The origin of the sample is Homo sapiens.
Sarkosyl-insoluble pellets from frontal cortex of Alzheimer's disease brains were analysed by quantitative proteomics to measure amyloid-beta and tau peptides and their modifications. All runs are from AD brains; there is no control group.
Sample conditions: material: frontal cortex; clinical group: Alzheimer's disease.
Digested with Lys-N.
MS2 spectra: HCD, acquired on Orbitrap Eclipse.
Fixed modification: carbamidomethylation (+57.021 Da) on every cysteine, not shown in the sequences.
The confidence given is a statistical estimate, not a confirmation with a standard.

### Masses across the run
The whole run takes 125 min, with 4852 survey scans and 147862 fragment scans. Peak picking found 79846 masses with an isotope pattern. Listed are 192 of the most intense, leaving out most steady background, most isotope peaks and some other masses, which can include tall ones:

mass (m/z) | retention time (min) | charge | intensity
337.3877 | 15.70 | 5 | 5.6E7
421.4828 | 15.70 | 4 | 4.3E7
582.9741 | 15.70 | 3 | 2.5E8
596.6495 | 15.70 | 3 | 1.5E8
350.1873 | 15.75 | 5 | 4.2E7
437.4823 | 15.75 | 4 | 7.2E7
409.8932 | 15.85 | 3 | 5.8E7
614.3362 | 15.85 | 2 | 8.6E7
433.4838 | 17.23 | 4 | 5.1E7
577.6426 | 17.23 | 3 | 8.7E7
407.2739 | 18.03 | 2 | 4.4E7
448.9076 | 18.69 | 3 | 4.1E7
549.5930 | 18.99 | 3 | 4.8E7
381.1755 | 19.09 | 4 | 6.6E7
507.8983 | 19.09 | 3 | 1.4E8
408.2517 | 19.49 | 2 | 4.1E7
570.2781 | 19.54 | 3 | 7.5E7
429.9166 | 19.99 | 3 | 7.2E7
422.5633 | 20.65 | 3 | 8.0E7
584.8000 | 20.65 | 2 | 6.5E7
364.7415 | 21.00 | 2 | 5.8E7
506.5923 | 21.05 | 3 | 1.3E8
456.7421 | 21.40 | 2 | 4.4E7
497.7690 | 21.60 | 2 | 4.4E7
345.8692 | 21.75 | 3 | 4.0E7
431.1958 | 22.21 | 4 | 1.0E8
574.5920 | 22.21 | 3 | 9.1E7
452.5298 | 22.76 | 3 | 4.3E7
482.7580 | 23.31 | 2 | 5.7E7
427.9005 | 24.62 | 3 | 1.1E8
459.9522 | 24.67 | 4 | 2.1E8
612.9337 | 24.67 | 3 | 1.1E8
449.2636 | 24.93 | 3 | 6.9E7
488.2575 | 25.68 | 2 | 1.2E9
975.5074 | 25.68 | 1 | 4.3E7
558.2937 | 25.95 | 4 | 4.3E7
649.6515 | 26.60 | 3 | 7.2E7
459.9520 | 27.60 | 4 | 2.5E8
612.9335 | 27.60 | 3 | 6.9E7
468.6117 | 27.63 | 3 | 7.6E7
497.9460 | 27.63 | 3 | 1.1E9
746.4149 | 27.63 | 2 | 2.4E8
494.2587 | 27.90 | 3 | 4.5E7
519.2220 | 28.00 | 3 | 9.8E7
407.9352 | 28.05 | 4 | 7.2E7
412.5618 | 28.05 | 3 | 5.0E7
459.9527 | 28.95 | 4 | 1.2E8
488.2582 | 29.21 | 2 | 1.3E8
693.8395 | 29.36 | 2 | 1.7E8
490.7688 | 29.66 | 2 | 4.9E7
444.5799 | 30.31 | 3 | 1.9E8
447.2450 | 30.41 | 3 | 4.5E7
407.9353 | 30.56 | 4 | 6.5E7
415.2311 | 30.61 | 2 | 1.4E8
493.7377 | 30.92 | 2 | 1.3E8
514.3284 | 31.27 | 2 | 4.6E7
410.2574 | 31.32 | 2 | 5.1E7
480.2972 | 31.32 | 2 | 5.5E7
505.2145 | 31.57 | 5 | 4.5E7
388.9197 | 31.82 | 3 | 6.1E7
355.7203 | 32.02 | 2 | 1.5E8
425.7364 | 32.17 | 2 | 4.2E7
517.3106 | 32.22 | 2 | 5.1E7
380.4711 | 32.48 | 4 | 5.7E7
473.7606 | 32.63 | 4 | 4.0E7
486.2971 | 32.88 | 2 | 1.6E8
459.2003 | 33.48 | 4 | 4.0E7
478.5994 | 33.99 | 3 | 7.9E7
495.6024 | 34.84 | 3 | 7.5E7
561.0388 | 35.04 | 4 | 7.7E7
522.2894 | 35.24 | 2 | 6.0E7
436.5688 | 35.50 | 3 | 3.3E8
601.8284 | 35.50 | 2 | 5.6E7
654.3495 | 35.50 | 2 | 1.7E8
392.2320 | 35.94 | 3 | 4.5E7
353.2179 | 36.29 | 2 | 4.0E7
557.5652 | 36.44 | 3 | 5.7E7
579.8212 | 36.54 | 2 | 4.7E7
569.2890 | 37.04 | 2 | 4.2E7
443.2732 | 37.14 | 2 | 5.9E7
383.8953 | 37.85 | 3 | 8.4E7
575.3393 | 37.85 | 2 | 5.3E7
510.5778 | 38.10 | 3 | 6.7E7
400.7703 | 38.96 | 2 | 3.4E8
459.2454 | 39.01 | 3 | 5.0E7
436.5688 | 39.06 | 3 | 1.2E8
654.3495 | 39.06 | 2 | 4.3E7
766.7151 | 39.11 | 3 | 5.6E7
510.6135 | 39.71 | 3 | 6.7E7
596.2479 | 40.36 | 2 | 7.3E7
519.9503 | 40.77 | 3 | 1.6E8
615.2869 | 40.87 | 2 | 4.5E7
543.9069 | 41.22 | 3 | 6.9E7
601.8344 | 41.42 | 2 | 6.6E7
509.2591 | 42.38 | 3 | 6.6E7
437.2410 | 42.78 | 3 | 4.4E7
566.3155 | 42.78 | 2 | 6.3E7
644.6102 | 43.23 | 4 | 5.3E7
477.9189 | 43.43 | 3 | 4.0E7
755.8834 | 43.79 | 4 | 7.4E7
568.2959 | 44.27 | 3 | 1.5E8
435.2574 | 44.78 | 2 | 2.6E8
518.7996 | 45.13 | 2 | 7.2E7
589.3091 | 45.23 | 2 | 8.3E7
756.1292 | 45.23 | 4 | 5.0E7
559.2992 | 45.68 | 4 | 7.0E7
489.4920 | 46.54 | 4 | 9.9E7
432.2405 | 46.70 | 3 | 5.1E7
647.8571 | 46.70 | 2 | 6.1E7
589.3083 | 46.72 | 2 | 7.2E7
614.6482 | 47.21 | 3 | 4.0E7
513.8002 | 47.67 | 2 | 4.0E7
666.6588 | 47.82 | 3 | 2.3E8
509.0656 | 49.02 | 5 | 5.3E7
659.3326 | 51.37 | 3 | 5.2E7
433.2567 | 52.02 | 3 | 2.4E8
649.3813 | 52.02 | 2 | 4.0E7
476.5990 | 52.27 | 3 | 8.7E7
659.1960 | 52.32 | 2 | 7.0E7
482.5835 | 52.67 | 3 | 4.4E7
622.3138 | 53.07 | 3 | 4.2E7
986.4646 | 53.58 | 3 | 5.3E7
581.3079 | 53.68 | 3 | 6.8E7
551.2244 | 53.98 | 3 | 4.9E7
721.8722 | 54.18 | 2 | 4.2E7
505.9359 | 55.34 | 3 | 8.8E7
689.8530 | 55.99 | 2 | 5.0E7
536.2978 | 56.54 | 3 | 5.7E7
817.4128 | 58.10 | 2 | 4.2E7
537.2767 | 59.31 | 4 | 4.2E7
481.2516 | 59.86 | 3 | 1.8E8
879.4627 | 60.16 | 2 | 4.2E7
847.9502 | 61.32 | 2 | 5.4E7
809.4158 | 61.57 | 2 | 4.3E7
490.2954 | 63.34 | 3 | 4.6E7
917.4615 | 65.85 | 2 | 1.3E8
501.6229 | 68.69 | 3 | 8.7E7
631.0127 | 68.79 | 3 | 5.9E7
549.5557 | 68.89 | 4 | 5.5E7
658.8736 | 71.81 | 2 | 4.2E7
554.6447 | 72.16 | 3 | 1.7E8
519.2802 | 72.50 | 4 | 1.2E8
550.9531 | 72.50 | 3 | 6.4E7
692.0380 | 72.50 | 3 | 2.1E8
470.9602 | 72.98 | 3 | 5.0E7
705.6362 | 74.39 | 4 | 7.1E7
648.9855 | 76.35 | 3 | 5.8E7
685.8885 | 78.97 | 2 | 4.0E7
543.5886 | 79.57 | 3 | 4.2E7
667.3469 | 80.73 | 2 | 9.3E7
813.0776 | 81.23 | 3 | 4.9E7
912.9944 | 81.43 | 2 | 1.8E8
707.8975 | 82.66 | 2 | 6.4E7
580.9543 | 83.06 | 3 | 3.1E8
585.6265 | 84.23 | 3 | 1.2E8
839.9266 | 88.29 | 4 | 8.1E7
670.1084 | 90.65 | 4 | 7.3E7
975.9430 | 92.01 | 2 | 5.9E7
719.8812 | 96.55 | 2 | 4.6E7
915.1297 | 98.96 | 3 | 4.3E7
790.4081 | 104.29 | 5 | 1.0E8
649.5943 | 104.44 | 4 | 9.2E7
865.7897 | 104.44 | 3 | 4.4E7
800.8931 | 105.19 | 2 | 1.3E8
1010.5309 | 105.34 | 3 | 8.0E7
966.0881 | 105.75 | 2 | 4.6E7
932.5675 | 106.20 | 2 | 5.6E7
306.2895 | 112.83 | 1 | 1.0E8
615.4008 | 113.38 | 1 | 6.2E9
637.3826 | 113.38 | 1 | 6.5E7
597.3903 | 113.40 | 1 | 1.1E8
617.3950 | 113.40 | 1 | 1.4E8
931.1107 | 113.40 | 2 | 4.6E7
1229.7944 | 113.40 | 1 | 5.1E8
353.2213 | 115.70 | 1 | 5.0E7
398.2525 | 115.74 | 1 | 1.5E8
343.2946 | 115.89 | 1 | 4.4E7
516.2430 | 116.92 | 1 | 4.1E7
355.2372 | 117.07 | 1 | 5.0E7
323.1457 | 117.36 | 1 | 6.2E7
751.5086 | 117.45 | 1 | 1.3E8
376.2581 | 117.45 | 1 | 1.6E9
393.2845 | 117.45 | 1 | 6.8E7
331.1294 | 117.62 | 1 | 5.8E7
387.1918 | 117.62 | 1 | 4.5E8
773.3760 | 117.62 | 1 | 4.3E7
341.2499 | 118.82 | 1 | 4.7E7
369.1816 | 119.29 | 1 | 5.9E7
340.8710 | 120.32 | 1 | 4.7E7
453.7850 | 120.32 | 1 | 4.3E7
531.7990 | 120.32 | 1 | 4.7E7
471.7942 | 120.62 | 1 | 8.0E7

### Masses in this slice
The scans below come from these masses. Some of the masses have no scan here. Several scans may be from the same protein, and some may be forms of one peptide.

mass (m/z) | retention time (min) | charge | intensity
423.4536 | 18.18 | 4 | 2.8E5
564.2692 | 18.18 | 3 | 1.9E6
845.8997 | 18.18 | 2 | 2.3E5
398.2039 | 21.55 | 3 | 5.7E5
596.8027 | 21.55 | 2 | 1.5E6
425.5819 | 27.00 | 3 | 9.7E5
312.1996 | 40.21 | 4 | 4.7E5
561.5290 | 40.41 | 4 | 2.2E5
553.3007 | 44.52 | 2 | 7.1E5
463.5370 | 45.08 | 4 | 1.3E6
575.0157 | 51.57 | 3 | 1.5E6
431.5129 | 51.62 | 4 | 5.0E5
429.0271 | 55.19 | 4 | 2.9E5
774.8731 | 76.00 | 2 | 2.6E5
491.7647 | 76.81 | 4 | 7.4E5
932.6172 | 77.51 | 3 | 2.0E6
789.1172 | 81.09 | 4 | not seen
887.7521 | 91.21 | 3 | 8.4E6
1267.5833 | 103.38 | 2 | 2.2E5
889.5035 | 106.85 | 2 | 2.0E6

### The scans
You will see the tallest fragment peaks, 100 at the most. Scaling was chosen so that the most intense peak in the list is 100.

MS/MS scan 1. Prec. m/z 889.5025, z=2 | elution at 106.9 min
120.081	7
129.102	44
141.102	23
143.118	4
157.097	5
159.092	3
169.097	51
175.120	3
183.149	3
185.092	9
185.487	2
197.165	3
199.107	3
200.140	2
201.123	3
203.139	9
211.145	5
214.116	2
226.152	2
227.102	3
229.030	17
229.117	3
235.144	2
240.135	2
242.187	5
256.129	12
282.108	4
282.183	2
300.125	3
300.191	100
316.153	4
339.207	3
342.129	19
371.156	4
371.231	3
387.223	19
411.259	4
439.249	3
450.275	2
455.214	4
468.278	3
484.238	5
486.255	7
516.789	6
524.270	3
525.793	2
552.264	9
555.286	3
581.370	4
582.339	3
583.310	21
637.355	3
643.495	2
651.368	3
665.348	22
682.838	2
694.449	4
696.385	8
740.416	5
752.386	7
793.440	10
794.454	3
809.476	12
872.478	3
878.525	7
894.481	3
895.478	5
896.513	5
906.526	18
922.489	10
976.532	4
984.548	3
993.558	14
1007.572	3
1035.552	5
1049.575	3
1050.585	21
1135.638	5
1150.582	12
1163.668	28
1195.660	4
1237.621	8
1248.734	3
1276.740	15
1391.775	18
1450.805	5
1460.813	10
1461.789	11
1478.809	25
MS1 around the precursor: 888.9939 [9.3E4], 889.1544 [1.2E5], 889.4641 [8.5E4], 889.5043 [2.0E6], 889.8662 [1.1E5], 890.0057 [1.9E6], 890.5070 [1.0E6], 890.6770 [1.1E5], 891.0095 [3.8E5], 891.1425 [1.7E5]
Best hit: KLPEDPLLSGLLDSPAL
Match confidence: 99%
Source protein: Fatty acid synthase (FASN, P49327)
Peak assignments:
141.102 int PA-CO
157.097 int SP-CO
169.097 int PA
183.149 int LP-CO
185.092 int SP
199.107 int PE-CO
201.123 int LS
203.139 y2
211.145 int LP
227.102 int PE
229.117 int LD
242.187 b2
256.129 int SPA
282.183 y3-H2O
300.191 y3
342.129 int PED
371.156 int DSPA
371.231 int LLSG
387.223 y4
411.259 int PLLS
450.275 b4-H2O
455.214 int LPED
468.278 b4
484.238 y5-H2O
516.789 b10-H2O^2+
525.793 b10^2+
552.264 int PEDPL
582.339 b11^2+
583.310 b5
665.348 int PEDPLL
696.385 b13^2+
793.440 b7
872.478 y9
906.526 b8
976.532 b9-NH3
993.558 b9
1050.585 b10
1163.668 b11
1276.740 b12
1391.775 b13
1450.805 a14
1460.813 b14-H2O
1461.789 b14-NH3
1478.809 b14

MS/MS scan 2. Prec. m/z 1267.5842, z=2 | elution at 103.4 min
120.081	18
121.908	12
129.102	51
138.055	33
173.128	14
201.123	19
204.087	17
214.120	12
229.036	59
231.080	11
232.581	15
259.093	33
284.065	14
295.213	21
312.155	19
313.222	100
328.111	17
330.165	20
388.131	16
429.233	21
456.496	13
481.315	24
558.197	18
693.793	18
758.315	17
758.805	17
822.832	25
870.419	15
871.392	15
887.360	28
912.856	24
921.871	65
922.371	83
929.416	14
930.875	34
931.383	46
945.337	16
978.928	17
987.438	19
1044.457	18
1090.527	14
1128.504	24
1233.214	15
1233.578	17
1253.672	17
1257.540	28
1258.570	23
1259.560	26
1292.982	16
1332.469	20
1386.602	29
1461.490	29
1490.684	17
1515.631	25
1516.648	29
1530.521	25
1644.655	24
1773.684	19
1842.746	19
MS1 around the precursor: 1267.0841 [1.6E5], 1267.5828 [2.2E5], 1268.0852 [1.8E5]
Best hit: KAIPAGCGDEEEEEEESILDTVL as its M+1 isotope
Match confidence: 90%
Source protein: Complexin-2 (CPLX2, Q6PUV4)
Peak assignments:
173.128 int SI-CO
201.123 int SI
259.093 int EE
295.213 b3-H2O
312.155 int ESI-H2O
313.222 b3
330.165 int ESI
429.233 y4-H2O
481.315 b5
558.197 int PAGCGD
693.793 b13^2+
758.315 b14^2+
822.832 b15^2+
870.419 b9
887.360 b16^2+
921.871 b17-H2O^2+
922.371 b17-NH3^2+
930.875 b17^2+
931.383 b17^2+ 13C
1128.504 b11
1257.540 b12
1258.570 parent-NH3^2+
1386.602 b13
1515.631 b14
1644.655 b15
1773.684 b16
1842.746 b17-H2O

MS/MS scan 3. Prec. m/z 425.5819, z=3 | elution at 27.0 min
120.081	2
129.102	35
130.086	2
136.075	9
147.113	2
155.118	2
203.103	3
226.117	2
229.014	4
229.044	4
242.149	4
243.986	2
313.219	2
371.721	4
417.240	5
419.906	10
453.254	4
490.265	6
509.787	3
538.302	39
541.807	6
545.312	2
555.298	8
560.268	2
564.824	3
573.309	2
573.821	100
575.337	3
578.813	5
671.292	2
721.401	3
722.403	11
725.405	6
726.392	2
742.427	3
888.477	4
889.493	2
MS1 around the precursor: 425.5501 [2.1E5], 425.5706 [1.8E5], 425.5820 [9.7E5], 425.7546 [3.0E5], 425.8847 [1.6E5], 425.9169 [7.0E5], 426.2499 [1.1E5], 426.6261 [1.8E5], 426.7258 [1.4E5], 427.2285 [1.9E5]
Best hit: KAGLYGLPRRSG
Match confidence: 90%
Source protein: Fatty acid synthase (FASN, P49327)
Peak assignments:
120.081 b3-H2O^2+
136.075 Y immonium
242.149 int AGL
371.721 y7^2+
419.906 parent-NH3^3+
453.254 y8^2+
509.787 y9^2+
538.302 y10^2+
555.298 y5-NH3
564.824 y11-H2O^2+
573.309 b6-NH3
573.821 y11^2+
725.405 y7-NH3
742.427 y7
888.477 y8-NH3

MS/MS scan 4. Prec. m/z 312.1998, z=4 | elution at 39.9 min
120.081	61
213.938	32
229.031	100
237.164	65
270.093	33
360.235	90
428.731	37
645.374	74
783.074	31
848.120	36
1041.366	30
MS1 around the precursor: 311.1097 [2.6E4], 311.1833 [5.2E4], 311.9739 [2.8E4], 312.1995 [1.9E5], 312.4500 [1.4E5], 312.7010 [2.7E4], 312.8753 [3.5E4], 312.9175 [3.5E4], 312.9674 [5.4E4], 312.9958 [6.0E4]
Best hit: KIRIFDLGRK
Match confidence: 60%
Alternatives: anything else 40%
Source protein: Large ribosomal subunit protein uL16 (RPL10, P27635) (or a close relative), if the peptide is right
Peak assignments:
120.081 F immonium
237.164 y4^2+
360.235 y3

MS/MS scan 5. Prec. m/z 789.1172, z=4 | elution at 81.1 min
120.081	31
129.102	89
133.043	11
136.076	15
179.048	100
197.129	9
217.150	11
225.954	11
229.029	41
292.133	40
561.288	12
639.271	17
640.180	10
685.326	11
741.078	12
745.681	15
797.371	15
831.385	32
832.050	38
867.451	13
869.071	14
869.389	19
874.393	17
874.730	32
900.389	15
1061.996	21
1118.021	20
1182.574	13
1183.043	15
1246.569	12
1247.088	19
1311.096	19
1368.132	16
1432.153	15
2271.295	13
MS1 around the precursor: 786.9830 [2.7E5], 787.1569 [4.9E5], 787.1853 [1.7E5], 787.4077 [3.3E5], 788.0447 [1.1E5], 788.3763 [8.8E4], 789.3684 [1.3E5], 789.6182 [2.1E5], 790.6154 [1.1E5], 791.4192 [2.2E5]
Best hit: KFCFTPHTEEGCLSERAALQEELQLC
Match confidence: 60%
Alternatives: anything else 40%
Source protein: Fatty acid synthase (FASN, P49327), if the peptide is right
Peak assignments:
120.081 F immonium
133.043 C(cam) immonium
179.048 y1
292.133 y2
745.681 b19^3+
831.385 b21^3+
874.393 b22^3+
874.730 b22^3+ 13C
1118.021 b19^2+
1246.569 b21^2+
1311.096 b22^2+

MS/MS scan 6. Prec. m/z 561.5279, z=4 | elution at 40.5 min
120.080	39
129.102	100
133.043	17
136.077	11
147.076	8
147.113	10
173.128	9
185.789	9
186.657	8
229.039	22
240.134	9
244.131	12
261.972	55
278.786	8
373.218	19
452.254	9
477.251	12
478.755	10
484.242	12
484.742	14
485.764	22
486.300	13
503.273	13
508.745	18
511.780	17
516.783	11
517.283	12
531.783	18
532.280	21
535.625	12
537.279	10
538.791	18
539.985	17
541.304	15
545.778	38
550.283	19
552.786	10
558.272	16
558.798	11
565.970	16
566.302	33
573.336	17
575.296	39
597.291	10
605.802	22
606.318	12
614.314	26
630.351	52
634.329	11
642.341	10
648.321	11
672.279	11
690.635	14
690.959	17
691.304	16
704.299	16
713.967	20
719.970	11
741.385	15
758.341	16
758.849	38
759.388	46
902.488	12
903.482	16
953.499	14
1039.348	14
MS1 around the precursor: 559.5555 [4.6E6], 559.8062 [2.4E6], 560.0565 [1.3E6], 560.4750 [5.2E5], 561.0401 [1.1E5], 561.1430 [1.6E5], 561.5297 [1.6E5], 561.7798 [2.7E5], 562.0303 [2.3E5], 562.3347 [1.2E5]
Best hit: KEAEEKAALEQPCEGSLTRP
Match confidence: 90%
Source protein: Complexin-2 (CPLX2, Q6PUV4)
Peak assignments:
133.043 C(cam) immonium
240.134 b2-H2O
373.218 y3
477.251 b9-NH3^2+
485.764 b9^2+
486.300 y4
508.745 y9^2+
550.283 b10^2+
573.336 y5
605.802 b11-NH3^2+
614.314 b11^2+
630.351 y6
741.385 y7-H2O
759.388 y7
953.499 b9-NH3

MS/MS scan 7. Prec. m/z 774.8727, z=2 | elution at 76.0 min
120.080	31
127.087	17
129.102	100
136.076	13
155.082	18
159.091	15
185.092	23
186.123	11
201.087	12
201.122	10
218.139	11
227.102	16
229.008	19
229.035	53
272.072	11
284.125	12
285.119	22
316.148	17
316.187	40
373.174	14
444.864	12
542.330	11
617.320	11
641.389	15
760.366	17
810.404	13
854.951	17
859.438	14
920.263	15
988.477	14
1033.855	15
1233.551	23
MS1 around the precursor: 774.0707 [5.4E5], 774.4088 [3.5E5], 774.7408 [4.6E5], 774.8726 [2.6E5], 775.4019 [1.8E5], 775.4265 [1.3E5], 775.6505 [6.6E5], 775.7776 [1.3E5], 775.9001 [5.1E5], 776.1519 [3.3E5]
Best hit: KACLDTAVENMPSL
Match confidence: 90%
Source protein: Fatty acid synthase (FASN, P49327)
Peak assignments:
201.122 y2-H2O
316.187 y3
760.366 b7
859.438 b8
988.477 b9
1233.551 b11

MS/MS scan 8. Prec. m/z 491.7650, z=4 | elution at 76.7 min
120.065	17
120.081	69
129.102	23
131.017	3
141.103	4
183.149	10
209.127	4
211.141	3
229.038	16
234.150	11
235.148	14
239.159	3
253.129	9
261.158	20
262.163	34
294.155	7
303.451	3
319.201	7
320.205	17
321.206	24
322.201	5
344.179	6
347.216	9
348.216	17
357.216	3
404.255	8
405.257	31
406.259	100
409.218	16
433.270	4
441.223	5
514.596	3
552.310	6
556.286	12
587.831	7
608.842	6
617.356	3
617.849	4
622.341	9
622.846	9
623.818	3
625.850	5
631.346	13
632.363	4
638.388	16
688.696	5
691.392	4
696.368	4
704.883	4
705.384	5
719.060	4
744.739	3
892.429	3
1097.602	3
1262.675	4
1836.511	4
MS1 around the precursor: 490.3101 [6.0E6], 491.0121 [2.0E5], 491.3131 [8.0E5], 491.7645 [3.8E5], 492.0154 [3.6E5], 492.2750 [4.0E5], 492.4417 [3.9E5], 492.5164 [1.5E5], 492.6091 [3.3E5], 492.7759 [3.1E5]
Best hit: KLKDLSRFDASFFGVHP
Match confidence: 90%
Source protein: Fatty acid synthase (FASN, P49327)
Peak assignments:
120.081 F immonium
234.150 b4-H2O^2+
253.129 y2
294.155 int GVH
409.218 y4
441.223 int FGVH
552.310 b9^2+
556.286 y5
587.831 b10^2+
622.341 b11-H2O^2+
622.846 b11-H2O^2+ 13C
631.346 b11^2+
696.368 b12-NH3^2+
704.883 b12^2+
705.384 b12^2+ 13C

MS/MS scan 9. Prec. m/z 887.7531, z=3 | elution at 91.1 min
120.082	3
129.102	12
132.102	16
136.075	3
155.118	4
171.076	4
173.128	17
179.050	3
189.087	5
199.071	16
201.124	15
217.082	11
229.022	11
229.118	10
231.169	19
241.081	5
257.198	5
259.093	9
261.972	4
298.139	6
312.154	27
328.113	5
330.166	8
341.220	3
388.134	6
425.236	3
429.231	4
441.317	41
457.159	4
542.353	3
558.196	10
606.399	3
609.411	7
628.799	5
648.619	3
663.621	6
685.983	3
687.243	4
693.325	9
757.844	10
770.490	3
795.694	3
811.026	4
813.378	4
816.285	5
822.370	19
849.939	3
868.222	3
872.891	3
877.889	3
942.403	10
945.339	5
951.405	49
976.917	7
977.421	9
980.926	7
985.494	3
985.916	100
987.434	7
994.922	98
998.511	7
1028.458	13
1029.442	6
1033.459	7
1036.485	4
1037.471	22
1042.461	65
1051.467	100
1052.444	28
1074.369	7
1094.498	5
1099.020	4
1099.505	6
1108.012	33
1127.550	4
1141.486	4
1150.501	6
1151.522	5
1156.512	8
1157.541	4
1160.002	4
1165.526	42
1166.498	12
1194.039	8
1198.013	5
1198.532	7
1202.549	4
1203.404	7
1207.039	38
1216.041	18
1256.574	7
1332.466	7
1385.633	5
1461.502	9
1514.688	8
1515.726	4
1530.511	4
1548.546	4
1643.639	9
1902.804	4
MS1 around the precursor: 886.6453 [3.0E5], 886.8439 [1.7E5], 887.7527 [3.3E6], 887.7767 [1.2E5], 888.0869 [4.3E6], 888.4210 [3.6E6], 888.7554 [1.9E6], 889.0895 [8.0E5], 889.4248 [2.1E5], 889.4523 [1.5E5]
Best hit: KKAIPAGCGDEEEEEEESILDTVL
Match confidence: 99%
Source protein: Complexin-2 (CPLX2, Q6PUV4)
Peak assignments:
129.102 b2^2+
132.102 y1
173.128 int SI-CO
189.087 int ES-CO
199.071 int ES-H2O
201.124 int SI
217.082 int ES
229.118 int LD
231.169 y2
241.081 int EE-H2O
257.198 b2
259.093 int EE
312.154 int ESI-H2O
330.166 int ESI
388.134 int EEE
429.231 y4-H2O
441.317 b4
558.196 int PAGCGD
609.411 b6
628.799 b12^2+
693.325 b13^2+
757.844 b14^2+
822.370 b15^2+
877.889 b16-H2O^2+
942.403 b17-H2O^2+
951.405 b17^2+
985.916 b18-H2O^2+
994.922 b18^2+
998.511 b10
1042.461 b19-H2O^2+
1051.467 b19^2+
1099.020 b20-H2O^2+
1099.505 b20-NH3^2+
1108.012 b20^2+
1127.550 b11
1156.512 b21-H2O^2+
1165.526 b21^2+
1207.039 b22-H2O^2+
1216.041 b22^2+
1256.574 b12
1385.633 b13
1514.688 b14

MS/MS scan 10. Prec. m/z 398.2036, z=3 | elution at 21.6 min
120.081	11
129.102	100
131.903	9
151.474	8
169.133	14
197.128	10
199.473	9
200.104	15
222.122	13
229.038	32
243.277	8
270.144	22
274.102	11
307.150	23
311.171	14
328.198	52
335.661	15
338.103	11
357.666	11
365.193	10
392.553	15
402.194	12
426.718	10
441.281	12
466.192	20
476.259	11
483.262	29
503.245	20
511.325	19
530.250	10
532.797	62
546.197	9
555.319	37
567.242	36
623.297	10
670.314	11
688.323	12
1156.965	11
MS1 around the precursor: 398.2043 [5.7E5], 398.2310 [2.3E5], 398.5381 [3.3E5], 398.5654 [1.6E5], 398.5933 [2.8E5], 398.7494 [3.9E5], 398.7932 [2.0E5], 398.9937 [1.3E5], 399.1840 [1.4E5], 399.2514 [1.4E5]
Best hit: KQALGGATKDM(ox)G
Match confidence: 99%
Source protein: Complexin-2 (CPLX2, Q6PUV4) (or a close relative)
Peak assignments:
120.081 b2-H2O^2+
274.102 y3-CH4SO
311.171 b3-NH3
328.198 b3
338.103 y3
441.281 b4
466.192 y4
503.245 y5-CH4SO
555.319 b6
567.242 y5
688.323 y8-CH4SO

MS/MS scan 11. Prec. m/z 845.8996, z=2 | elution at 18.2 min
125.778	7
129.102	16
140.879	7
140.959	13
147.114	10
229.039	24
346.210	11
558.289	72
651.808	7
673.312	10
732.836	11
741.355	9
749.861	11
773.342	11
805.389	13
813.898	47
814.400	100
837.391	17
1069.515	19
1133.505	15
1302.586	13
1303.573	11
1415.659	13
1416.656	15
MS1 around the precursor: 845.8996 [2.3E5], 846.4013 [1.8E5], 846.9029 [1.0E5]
Best hit: KM(ox)LGGEEEKDPDAQK
Match confidence: 99%
Source protein: Complexin-2 (CPLX2, Q6PUV4)
Peak assignments:
129.102 y1-H2O
147.114 y1
346.210 y3
558.289 y5
673.312 y6
773.342 y14-NH3^2+
813.898 parent-CH4SO^2+
837.391 parent-NH3^2+
1069.515 b10-CH4SO
1133.505 b10
1302.586 y12
1415.659 y13
1416.656 b13

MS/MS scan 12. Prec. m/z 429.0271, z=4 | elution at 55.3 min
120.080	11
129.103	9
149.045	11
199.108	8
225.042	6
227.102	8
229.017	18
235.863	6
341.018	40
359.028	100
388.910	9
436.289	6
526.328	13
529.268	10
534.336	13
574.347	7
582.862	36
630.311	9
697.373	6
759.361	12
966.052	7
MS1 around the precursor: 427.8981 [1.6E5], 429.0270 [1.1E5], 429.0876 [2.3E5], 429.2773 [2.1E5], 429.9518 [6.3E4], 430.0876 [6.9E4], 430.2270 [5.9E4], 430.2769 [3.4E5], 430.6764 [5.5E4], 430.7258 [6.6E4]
Best hit: KLPPLPAVERVKPRI
Match confidence: 60%
Alternatives: anything else 40%
Source protein: Double-stranded RNA-binding protein Staufen homolog 1 (STAU1, O95793), if the peptide is right
Peak assignments:
388.910 y10^3+
436.289 b4
534.336 y9^2+
574.347 y10-NH3^2+
582.862 y10^2+

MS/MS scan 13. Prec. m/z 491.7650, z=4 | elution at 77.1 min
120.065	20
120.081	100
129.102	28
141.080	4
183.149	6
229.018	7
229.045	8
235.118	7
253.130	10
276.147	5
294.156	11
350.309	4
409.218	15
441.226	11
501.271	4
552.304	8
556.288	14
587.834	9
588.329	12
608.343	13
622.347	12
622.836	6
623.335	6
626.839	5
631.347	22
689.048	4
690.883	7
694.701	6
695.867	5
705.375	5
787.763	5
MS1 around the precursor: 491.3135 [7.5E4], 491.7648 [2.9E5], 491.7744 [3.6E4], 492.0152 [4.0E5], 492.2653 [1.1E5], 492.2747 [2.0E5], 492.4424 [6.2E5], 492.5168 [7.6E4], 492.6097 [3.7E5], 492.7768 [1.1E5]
Same precursor as scan 8 and at about the same time. The peaks in common include scan 8's b10^2+, b11^2+, y2, y4 and y5.
Best hit: KLKDLSRFDASFFGVHP
Match confidence: 90%
Source protein: Fatty acid synthase (FASN, P49327)
Peak assignments:
120.081 F immonium
235.118 y2-H2O
253.130 y2
294.156 int GVH
409.218 y4
441.226 int FGVH
556.288 y5
587.834 b10^2+
622.347 b11-H2O^2+
622.836 b11-NH3^2+
623.335 b11-NH3^2+ 13C
631.347 b11^2+

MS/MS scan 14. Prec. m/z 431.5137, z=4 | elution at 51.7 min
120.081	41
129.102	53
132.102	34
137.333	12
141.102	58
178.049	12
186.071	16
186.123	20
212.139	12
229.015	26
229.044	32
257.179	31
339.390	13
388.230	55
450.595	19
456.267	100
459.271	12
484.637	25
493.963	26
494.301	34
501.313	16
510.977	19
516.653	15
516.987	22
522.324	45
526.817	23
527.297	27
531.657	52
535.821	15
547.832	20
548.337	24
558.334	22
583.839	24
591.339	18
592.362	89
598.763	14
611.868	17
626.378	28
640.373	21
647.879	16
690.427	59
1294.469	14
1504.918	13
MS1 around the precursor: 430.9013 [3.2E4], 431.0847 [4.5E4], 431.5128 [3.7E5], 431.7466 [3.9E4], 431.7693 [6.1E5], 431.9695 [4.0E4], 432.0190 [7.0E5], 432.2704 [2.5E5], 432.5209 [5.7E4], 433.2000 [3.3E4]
Best hit: KVVQQLRLEAGLNRV
Match confidence: 90%
Source protein: Guanine nucleotide-binding protein G(I)/G(S)/G(O) subunit gamma-5 (GNG5, P63218)
Peak assignments:
388.230 y3
501.313 y4
547.832 b9^2+
548.337 b9^2+ 13C
558.334 y5
611.868 b11^2+

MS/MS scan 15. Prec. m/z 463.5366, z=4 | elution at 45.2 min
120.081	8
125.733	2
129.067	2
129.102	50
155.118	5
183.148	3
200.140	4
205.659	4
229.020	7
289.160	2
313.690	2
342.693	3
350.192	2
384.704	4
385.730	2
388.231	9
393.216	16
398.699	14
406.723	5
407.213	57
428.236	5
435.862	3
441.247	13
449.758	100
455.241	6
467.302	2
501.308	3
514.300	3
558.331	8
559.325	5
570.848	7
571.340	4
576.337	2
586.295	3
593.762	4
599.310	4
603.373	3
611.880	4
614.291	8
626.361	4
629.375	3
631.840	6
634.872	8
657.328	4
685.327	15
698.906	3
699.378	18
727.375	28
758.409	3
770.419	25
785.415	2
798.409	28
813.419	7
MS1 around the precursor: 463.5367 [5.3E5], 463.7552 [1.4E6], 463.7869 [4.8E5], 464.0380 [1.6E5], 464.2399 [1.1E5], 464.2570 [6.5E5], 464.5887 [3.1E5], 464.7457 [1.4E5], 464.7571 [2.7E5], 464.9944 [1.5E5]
Relative to scan 14, the neutral mass is about 128.09 Da heavier. The peaks in common include that scan's y3, y4 and y5. Shifted by that mass, divided by the ion's charge: scan 14's b9^2+ to 611.880 (b10^2+ here).
Best hit: KKVVQQLRLEAGLNRV
Match confidence: 99%
Source protein: Guanine nucleotide-binding protein G(I)/G(S)/G(O) subunit gamma-5 (GNG5, P63218)
Peak assignments:
129.102 b2^2+
388.231 y3
501.308 y4
514.300 y9^2+
558.331 y5
570.848 y10^2+
603.373 b10-NH3^2+
611.880 b10^2+
626.361 y11-NH3^2+
629.375 y6
634.872 y11^2+
698.906 y12^2+
758.409 y7

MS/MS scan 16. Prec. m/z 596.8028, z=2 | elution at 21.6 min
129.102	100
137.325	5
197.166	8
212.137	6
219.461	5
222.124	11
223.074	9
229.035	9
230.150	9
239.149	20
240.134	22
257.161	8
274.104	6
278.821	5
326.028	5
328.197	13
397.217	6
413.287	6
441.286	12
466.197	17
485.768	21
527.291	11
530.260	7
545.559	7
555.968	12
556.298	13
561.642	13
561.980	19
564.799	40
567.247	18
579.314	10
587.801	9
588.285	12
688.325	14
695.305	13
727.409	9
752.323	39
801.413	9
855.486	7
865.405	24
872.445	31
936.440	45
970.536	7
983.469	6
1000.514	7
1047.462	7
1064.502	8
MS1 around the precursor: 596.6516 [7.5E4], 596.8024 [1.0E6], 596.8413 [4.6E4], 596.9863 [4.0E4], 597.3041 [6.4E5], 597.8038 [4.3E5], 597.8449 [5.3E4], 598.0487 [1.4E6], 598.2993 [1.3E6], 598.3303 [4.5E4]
The same neutral mass as scan 10, in a different charge state and at about the same time. The peaks in common include that scan's b3, b4, y4 and y5.
Best hit: KQALGGATKDM(ox)G
Match confidence: 99%
Source protein: Complexin-2 (CPLX2, Q6PUV4) (or a close relative)
Peak assignments:
212.137 int TK-H2O
223.074 y2
230.150 int TK
239.149 b2-H2O
240.134 b2-NH3
257.161 b2
274.104 y3-CH4SO
328.197 b3
413.287 a4
441.286 b4
466.197 y4
485.768 b10^2+
564.799 parent-CH4SO^2+
567.247 y5
587.801 parent-H2O^2+
588.285 parent-NH3^2+
688.325 y8-CH4SO
695.305 y7
727.409 b8
752.323 y8
801.413 y9-CH4SO
865.405 y9
872.445 y10-CH4SO
936.440 y10
970.536 b10
1047.462 y11-NH3
1064.502 y11

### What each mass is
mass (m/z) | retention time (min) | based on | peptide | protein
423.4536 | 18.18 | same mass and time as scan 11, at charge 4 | KM(ox)LGGEEEKDPDAQK | CPLX2
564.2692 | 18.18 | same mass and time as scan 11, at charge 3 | KM(ox)LGGEEEKDPDAQK | CPLX2
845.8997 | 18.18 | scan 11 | KM(ox)LGGEEEKDPDAQK | CPLX2
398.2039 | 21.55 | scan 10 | KQALGGATKDM(ox)G | CPLX2 (or a close relative)
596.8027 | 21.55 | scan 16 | KQALGGATKDM(ox)G | CPLX2 (or a close relative)
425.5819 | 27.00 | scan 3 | KAGLYGLPRRSG | FASN
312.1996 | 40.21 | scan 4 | KIRIFDLGRK (uncertain) | RPL10 (or a close relative), if the peptide is right
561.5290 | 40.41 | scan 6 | KEAEEKAALEQPCEGSLTRP | CPLX2
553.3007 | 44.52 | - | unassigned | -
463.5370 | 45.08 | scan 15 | KKVVQQLRLEAGLNRV | GNG5
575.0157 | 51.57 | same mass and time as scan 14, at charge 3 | KVVQQLRLEAGLNRV | GNG5
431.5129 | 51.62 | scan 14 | KVVQQLRLEAGLNRV | GNG5
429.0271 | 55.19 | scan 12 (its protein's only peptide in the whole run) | KLPPLPAVERVKPRI (uncertain) | STAU1, if the peptide is right (rests on one peptide)
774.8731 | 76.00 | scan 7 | KACLDTAVENMPSL | FASN
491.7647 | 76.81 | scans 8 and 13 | KLKDLSRFDASFFGVHP | FASN
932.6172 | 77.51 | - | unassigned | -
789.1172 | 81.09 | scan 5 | KFCFTPHTEEGCLSERAALQEELQLC (uncertain) | FASN, if the peptide is right
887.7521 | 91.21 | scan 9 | KKAIPAGCGDEEEEEEESILDTVL | CPLX2
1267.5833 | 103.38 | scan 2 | KAIPAGCGDEEEEEEESILDTVL as its M+1 isotope | CPLX2
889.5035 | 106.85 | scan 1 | KLPEDPLLSGLLDSPAL | FASN

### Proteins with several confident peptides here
- Scans 1, 3, 7, 8 and 13: 4 peptides of Fatty acid synthase (FASN, P49327). These scans cover residues 41-69 and 1208-1238 of its 2511 residues. Scan 5 may belong here too.
- Scans 2, 6, 9, 10, 11 and 16: 5 peptides of Complexin-2 (CPLX2, Q6PUV4). These scans cover residues 6-32 and 78-121 of its 134 residues. 1 of the peptides could also come from a close relative.
- Scans 14 and 15: 2 peptides of Guanine nucleotide-binding protein G(I)/G(S)/G(O) subunit gamma-5 (GNG5, P63218). These scans cover residues 11-26 of its 68 residues.